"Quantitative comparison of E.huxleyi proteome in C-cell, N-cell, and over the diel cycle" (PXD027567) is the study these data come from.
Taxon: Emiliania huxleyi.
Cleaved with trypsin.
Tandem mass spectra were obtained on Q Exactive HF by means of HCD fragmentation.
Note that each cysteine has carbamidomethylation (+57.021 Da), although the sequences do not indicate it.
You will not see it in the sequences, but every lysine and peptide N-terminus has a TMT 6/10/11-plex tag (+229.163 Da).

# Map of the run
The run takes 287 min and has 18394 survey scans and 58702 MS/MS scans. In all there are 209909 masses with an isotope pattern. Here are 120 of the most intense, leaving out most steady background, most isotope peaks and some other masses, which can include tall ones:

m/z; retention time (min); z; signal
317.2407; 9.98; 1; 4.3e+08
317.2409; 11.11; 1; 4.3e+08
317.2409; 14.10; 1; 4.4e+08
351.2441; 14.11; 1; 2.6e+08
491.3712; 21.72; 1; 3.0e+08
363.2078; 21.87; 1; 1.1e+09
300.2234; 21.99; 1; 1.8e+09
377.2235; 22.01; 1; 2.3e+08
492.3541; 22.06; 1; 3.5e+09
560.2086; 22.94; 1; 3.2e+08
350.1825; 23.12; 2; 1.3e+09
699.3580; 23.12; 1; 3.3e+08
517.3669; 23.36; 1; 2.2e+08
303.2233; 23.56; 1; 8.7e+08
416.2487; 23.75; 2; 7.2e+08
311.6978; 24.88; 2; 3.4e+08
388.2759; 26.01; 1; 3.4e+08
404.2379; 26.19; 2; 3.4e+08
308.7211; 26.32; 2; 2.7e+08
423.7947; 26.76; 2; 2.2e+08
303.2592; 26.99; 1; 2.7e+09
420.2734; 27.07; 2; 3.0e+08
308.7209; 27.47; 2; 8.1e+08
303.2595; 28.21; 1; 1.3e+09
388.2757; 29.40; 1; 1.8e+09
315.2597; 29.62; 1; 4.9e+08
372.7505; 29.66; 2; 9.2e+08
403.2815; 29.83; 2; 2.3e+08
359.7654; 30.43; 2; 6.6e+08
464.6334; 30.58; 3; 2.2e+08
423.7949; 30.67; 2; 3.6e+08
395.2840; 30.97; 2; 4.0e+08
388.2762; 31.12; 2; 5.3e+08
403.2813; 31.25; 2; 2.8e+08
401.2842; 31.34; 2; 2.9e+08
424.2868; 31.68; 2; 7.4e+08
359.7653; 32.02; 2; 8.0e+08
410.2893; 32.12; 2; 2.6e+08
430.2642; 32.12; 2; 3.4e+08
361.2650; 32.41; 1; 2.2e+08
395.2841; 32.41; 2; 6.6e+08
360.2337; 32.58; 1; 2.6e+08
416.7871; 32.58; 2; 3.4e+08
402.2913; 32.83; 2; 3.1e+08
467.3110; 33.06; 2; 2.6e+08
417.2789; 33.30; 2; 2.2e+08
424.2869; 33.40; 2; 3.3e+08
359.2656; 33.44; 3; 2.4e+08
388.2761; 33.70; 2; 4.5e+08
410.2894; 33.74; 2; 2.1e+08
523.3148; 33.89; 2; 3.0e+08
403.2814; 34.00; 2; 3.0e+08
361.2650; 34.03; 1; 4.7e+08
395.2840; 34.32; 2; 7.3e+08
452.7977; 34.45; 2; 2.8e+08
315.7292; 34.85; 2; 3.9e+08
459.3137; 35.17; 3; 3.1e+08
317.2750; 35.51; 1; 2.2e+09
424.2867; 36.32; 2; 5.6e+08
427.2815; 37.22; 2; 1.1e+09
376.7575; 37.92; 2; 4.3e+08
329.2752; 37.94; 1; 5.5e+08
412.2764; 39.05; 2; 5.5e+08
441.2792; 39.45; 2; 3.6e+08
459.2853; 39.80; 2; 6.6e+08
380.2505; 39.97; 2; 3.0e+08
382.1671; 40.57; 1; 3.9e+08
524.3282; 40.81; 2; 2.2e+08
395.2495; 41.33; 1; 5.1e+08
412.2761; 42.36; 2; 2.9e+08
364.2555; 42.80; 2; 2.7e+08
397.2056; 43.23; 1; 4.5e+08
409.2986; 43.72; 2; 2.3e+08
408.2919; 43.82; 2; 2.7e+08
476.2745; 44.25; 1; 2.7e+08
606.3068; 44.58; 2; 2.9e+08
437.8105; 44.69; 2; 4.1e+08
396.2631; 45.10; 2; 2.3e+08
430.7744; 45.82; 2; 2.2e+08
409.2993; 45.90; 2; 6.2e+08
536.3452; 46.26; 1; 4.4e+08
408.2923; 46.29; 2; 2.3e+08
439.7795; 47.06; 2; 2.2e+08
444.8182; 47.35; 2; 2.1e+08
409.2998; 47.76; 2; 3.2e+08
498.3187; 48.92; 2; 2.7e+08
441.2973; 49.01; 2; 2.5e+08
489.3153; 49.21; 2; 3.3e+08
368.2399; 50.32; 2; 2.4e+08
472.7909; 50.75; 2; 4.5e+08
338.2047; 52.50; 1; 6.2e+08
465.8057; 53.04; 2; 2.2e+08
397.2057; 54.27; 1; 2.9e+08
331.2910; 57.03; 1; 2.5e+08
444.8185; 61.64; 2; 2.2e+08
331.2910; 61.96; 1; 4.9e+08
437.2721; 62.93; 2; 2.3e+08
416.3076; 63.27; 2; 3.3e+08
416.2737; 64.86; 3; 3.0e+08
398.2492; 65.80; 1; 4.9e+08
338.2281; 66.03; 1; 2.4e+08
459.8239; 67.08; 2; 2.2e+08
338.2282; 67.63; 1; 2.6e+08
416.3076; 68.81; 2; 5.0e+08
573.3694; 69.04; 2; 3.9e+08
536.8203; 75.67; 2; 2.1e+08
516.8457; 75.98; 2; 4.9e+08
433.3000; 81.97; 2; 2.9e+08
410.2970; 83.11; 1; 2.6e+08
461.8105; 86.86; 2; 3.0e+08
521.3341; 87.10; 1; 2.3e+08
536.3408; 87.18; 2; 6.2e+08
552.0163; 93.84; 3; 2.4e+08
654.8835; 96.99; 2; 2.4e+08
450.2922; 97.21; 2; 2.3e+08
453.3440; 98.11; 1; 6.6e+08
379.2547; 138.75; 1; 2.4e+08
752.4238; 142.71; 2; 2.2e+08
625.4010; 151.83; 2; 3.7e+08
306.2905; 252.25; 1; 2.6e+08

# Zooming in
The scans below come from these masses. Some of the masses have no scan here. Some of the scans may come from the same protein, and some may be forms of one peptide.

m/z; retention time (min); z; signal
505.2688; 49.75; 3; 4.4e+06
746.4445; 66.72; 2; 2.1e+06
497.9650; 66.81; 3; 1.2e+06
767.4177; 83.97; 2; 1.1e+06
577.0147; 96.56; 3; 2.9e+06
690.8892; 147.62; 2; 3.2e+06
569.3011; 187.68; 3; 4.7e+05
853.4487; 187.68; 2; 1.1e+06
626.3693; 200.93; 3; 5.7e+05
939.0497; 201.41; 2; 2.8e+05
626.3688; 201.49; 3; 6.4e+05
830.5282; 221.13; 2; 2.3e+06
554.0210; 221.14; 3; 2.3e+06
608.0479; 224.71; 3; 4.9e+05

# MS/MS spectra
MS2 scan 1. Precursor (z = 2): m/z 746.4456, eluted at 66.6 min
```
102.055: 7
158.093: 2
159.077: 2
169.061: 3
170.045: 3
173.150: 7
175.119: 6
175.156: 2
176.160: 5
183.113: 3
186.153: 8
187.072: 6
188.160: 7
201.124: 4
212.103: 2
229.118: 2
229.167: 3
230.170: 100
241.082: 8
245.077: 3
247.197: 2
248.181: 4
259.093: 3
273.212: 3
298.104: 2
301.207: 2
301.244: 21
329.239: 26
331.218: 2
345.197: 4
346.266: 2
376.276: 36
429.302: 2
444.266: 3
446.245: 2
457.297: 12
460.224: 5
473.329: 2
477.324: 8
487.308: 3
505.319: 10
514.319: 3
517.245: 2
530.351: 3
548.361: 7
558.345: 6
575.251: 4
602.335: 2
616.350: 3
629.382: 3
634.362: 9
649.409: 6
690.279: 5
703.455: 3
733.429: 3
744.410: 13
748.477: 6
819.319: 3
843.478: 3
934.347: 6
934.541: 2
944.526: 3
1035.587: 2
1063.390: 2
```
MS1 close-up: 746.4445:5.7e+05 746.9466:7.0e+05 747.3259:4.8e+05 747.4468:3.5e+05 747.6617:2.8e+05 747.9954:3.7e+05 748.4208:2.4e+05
Peptide call: VQTADVTATK [0.99]
Fragment annotation: tag ion at 230.170 | y1 at 376.276 | b1 at 329.239 | a1 at 301.244 | b5 at 744.410 | b2 at 457.297 | y2 at 477.324 | y3 at 548.361 | b3 at 558.345 | y4 at 649.409 | y5 at 748.477 | b4 at 629.382 | b6 at 843.478 | b7 at 944.526 | a3 at 530.351 | y8 at 1035.587 | a2 at 429.302 | y7 at 934.541

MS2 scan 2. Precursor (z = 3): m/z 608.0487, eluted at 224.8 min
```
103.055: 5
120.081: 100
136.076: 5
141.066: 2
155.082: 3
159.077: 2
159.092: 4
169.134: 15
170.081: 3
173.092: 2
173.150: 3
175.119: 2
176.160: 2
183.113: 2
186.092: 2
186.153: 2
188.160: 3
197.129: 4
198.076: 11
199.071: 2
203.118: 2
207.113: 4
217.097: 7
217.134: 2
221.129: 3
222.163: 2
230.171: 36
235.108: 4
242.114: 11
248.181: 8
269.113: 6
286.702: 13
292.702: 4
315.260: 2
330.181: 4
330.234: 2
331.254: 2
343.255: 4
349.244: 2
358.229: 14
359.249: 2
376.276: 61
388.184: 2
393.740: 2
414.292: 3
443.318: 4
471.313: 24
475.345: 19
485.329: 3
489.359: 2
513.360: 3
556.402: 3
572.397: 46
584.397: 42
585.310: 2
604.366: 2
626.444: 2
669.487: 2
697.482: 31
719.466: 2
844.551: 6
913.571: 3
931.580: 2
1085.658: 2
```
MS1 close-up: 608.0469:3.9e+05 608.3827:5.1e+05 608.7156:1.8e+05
Peptide call: QILLFSATFPVK [0.99]
Fragment annotation: immonium F at 120.081 | y1 at 376.276 | y3 at 572.397 | b3 at 584.397 | tag ion at 230.171 | b4 at 697.482 | b2 at 471.313 | y2 at 475.345 | int PV-CO at 169.134 | b1 at 358.229 | y3 2+ at 286.702 | int FS-H2O at 217.097 | b5 at 844.551 | int FS at 235.108 | int FS-CO at 207.113 | int PV at 197.129 | a2 at 443.318 | b6-H2O at 913.571 | int AT-H2O at 155.082 | a3 at 556.402 | a1 at 330.234 | y4 at 719.466 | b8-H2O at 1085.658 | int AT at 173.092 | y1-NH3 at 359.249 | a4 at 669.487 | int SA at 159.077 | b6 at 931.580 | int SA-H2O at 141.066

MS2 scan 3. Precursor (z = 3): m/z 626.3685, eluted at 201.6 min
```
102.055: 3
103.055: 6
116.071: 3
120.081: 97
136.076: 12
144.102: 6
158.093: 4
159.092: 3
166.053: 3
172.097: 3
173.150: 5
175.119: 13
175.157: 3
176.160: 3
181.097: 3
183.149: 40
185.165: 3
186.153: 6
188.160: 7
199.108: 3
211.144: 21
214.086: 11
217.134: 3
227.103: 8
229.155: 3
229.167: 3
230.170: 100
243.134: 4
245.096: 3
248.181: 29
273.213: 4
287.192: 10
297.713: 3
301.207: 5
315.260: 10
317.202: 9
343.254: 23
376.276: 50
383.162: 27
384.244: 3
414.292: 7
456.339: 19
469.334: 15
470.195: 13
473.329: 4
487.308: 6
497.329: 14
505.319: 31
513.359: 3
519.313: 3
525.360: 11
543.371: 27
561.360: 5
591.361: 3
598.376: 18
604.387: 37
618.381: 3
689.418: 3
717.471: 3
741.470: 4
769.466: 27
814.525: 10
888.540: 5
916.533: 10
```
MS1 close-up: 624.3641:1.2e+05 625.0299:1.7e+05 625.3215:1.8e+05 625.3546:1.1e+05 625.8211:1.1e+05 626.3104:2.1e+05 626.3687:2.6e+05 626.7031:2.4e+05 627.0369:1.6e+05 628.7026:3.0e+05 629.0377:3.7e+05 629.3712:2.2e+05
Peptide call: LLSPEFM[Oxidation]PLVEK [0.99]
Fragment annotation: tag ion at 230.170 | immonium F at 120.081 | y1 at 376.276 | int PL-CO at 183.149 | y3 at 604.387 | y2 at 505.319 | b3 at 543.371 | b5 at 769.466 | b1 at 343.254 | int PL at 211.144 | b2 at 456.339 | b3-H2O at 525.360 | y5 at 814.525 | a1 at 315.260 | b6 at 916.533 | int PE at 227.103 | y2-H2O at 487.308 | a6 at 888.540 | a5 at 741.470 | int M[Oxidation]P at 245.096 | immonium E at 102.055 | y4 at 717.471 | int PE-CO at 199.108

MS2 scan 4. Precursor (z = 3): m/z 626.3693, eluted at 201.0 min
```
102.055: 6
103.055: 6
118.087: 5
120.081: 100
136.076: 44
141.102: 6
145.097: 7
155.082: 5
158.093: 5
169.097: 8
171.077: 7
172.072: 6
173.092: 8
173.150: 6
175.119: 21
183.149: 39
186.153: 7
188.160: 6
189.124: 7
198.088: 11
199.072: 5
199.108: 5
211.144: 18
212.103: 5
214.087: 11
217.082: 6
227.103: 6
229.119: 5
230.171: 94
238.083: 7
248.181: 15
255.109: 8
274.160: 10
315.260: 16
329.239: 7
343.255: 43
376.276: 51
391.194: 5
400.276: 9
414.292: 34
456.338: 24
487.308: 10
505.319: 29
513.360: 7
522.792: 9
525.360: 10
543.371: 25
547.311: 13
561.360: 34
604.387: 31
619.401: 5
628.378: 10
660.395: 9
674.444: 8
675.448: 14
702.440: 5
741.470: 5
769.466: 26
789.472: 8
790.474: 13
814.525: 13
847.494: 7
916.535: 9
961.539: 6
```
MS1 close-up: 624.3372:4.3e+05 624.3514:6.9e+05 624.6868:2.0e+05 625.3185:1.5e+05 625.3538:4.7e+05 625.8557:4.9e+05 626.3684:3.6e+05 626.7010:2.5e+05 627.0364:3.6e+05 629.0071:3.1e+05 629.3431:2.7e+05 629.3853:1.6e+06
Same precursor as scan 3. Shared peaks include scan 3's b2, b3, b5, b6, y1, y2, y3 and y5.
Peptide call: LLSPEFM[Oxidation]PLVEK [0.99]
Fragment annotation: immonium F at 120.081 | tag ion at 230.171 | y1 at 376.276 | b1 at 343.255 | y3 at 604.387 | y2 at 505.319 | b5 at 769.466 | b3 at 543.371 | b2 at 456.338 | a1 at 315.260 | y5 at 814.525 | b3-H2O at 525.360 | y2-H2O at 487.308 | b6 at 916.535 | immonium E at 102.055 | a5 at 741.470

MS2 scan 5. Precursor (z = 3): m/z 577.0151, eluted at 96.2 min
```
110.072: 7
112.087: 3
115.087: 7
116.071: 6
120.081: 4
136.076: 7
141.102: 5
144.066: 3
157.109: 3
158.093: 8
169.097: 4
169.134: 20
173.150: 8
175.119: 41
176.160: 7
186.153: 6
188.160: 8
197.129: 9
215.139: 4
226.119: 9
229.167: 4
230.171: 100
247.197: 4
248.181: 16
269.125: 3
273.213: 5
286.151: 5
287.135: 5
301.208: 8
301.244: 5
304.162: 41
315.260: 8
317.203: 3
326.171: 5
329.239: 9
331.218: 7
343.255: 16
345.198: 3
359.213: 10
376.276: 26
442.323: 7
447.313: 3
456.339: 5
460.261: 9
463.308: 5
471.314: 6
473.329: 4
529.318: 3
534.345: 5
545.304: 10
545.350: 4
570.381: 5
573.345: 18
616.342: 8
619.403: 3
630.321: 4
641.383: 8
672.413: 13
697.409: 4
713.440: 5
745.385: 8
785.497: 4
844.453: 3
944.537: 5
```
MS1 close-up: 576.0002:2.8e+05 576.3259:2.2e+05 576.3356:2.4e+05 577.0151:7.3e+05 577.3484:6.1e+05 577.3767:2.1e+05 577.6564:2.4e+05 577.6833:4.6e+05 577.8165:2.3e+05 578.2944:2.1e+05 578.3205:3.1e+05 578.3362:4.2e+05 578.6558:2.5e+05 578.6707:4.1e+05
Peptide call: ETLVLPAKDER [0.90]
Fragment annotation: tag ion at 230.171 | y1 at 175.119 | y2 at 304.162 | b3 at 573.345 | b4 at 672.413 | b1 at 359.213 | b2 at 460.261 | y1-NH3 at 158.093 | int PAKD at 641.383 | a1 at 331.218 | b9 2+ at 713.440 | y2-NH3 at 287.135 | y2-H2O at 286.151 | y6 at 944.537 | a3 at 545.350 | b5 at 785.497 | y1-H2O at 157.109 | immonium R-NH3 at 112.087 | y7 2+ at 529.318

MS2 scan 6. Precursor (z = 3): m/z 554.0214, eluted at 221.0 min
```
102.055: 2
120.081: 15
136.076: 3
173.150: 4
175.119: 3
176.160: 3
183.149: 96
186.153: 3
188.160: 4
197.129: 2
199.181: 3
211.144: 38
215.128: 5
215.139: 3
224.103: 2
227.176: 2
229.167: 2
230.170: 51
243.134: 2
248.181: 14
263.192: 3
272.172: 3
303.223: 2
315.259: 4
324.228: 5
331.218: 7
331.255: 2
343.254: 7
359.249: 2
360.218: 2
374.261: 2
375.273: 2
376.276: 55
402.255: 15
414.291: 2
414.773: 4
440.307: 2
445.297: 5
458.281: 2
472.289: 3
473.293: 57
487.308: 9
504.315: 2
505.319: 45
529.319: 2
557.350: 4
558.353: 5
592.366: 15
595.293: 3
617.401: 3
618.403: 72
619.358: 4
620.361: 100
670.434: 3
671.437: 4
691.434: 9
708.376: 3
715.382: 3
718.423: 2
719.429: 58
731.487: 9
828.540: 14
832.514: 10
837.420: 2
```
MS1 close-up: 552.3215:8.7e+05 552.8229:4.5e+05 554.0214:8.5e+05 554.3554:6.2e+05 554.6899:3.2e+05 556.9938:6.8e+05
Peptide call: TAAFVIPILEK [0.99]
Fragment annotation: b4 at 620.361 | int IP-CO at 183.149 | y3 at 618.403 | b5 at 719.429 | b3 at 473.293 | y1 at 376.276 | tag ion at 230.170 | y2 at 505.319 | int IP at 211.144 | b2 at 402.255 | immonium F at 120.081 | a4 at 592.366 | y5 at 828.540 | b6 at 832.514 | a5 at 691.434 | y4 at 731.487 | y2-H2O at 487.308 | b1 at 331.218 | a3 at 445.297 | int IPI at 324.228 | y5 2+ at 414.773 | int IL-CO at 199.181 | int LE-CO at 215.139 | a2 at 374.261 | int LE at 243.134 | int IL at 227.176 | a1 at 303.223 | immonium E at 102.055 | y1-NH3 at 359.249

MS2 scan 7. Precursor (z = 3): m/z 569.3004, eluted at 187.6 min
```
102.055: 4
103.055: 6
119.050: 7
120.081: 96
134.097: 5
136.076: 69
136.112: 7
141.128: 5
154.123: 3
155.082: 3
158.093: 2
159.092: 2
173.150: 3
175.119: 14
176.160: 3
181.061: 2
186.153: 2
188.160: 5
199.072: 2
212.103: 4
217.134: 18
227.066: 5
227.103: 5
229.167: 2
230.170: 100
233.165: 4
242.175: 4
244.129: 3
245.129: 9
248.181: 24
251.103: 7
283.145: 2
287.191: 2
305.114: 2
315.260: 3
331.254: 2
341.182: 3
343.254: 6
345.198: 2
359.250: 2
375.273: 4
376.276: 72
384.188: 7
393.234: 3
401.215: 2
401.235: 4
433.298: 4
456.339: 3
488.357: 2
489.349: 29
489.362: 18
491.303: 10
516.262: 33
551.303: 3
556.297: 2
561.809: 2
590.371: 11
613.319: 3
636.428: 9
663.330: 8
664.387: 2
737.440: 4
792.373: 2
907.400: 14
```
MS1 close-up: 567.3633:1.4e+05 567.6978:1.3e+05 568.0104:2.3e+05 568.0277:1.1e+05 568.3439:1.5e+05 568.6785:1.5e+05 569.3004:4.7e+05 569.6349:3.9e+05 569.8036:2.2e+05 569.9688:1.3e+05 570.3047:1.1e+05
Peptide call: GNDFEDYFLK [0.99]
Fragment annotation: tag ion at 230.170 | immonium F at 120.081 | y1 at 376.276 | immonium Y at 136.076 | b3 at 516.262 | y2 at 489.362 | b6 at 907.400 | y3 at 636.428 | b4 at 663.330 | immonium E at 102.055 | b2 at 401.235 | b5 at 792.373 | b1 at 287.191 | y1-NH3 at 359.250

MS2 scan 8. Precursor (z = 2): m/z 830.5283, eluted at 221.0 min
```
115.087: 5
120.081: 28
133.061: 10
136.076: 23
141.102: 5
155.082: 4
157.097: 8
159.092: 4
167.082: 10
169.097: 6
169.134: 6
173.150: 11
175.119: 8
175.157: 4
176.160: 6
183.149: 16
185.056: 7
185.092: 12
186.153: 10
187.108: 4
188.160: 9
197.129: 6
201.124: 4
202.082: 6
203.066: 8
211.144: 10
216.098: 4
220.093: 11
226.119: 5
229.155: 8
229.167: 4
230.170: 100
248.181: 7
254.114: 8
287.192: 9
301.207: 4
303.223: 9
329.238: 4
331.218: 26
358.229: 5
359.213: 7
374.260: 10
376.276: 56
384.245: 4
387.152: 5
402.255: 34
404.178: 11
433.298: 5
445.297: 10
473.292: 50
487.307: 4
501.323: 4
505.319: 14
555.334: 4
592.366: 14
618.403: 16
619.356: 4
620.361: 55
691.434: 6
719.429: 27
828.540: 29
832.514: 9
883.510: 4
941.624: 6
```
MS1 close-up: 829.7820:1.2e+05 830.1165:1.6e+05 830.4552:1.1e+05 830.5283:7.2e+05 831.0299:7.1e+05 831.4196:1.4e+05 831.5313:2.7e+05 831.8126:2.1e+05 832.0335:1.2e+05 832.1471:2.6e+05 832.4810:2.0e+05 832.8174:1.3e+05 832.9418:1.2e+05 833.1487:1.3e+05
Same neutral mass as scan 6, at another charge and at about the same time. The peaks in common include that scan's b3, b4, b5, b6, y1, y2, y3 and y5.
Peptide call: TAAFVIPILEK [0.99]
Fragment annotation: tag ion at 230.170 | y1 at 376.276 | b4 at 620.361 | b3 at 473.292 | b2 at 402.255 | y5 at 828.540 | immonium F at 120.081 | b5 at 719.429 | b1 at 331.218 | y3 at 618.403 | int IP-CO at 183.149 | a4 at 592.366 | y2 at 505.319 | a2 at 374.260 | a3 at 445.297 | int IP at 211.144 | b6 at 832.514 | a1 at 303.223 | a5 at 691.434 | y6 at 941.624 | b2-H2O at 384.245 | y2-H2O at 487.307

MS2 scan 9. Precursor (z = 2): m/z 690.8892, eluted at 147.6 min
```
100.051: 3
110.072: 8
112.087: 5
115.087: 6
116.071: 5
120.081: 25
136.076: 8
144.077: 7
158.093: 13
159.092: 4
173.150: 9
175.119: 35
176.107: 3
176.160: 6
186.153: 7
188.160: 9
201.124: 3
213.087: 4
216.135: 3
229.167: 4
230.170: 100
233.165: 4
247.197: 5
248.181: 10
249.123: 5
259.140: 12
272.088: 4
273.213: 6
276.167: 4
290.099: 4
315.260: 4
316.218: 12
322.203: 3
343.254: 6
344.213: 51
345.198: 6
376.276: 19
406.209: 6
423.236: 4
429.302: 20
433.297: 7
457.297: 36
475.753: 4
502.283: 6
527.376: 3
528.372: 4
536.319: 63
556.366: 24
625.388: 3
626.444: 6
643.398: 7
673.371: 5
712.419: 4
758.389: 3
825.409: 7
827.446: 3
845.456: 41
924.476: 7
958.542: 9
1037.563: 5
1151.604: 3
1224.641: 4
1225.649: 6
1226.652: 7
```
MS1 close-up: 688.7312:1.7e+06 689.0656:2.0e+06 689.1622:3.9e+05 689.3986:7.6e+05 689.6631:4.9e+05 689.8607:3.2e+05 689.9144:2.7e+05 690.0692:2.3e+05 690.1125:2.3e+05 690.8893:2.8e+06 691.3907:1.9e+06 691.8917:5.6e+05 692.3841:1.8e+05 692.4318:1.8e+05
Peptide call: NLVSSDLFTR [0.99]
Fragment annotation: tag ion at 230.170 | y4 at 536.319 | b1 at 344.213 | b6 at 845.456 | b2 at 457.297 | y1 at 175.119 | immonium F at 120.081 | b3 at 556.366 | a2 at 429.302 | y1-NH3 at 158.093 | a1 at 316.218 | y2-NH3 at 259.140 | b7 at 958.542 | b4 at 643.398 | y7 at 825.409 | y8 at 924.476 | y3-NH3 at 406.209 | int FT at 249.123 | y9 at 1037.563 | immonium R-NH3 at 112.087 | y2 at 276.167 | a3 at 528.372 | y3 at 423.236 | int SSD at 290.099 | int SSD-H2O at 272.088 | b5-H2O at 712.419 | b4-H2O at 625.388 | b6-H2O at 827.446

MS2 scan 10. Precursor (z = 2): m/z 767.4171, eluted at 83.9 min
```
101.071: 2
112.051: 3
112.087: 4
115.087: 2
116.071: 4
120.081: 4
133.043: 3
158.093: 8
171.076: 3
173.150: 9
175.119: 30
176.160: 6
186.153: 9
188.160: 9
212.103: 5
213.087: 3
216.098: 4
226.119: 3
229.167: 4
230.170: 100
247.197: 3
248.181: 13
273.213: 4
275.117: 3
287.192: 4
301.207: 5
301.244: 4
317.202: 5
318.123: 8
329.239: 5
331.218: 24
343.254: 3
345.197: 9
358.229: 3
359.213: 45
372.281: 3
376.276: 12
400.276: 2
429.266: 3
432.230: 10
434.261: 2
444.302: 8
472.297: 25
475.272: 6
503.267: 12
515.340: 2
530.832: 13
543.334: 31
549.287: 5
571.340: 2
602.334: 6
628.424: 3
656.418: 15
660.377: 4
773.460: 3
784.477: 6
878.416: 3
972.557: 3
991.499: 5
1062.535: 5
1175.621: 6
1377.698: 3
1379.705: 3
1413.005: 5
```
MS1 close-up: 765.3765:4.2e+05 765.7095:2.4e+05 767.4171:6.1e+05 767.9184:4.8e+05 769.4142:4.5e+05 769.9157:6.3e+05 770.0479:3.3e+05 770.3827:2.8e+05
Peptide call: ELALQTSQVCR [0.99]
Fragment annotation: tag ion at 230.170 | b1 at 359.213 | b3 at 543.334 | y1 at 175.119 | b2 at 472.297 | a1 at 331.218 | b4 at 656.418 | y1-NH3 at 158.093 | a2 at 444.302 | y2-NH3 at 318.123 | b5 at 784.477 | y10 at 1175.621 | y9 at 1062.535 | y8 at 991.499 | immonium R-NH3 at 112.087 | int SQ at 216.098 | y7 at 878.416 | immonium C(cam) at 133.043 | a4 at 628.424 | b7 at 972.557 | immonium Q at 101.071 | a3 at 515.340

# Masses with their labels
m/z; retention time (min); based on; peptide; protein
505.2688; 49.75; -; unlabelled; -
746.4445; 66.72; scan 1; VQTADVTATK; Uncharacterized protein (R1CZF2)
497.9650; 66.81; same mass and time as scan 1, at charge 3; VQTADVTATK; Uncharacterized protein (R1CZF2)
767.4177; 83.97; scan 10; ELALQTSQVCR; Uncharacterized protein (R1CZF2)
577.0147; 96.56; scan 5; ETLVLPAKDER; Uncharacterized protein (R1CZF2)
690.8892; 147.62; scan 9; NLVSSDLFTR; Uncharacterized protein (R1CZF2)
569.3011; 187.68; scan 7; GNDFEDYFLK; Uncharacterized protein (R1CZF2)
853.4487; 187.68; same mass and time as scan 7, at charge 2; GNDFEDYFLK; Uncharacterized protein (R1CZF2)
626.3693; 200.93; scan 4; LLSPEFM[Oxidation]PLVEK; Uncharacterized protein (R1CZF2)
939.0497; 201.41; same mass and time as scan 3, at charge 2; LLSPEFM[Oxidation]PLVEK; Uncharacterized protein (R1CZF2)
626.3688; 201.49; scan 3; LLSPEFM[Oxidation]PLVEK; Uncharacterized protein (R1CZF2)
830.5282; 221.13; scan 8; TAAFVIPILEK; Uncharacterized protein (R1CZF2)
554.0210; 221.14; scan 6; TAAFVIPILEK; Uncharacterized protein (R1CZF2)
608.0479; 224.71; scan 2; QILLFSATFPVK; Uncharacterized protein (R1CZF2)

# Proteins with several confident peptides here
- Scans 1, 2, 3, 4, 5, 6, 7, 8, 9 and 10: 8 peptides of Uncharacterized protein (EMIHUDRAFT_73141, R1CZF2). These scans cover residues 45-75, 118-128, 146-156, 221-232, 242-253 and 354-363 of its 439 residues.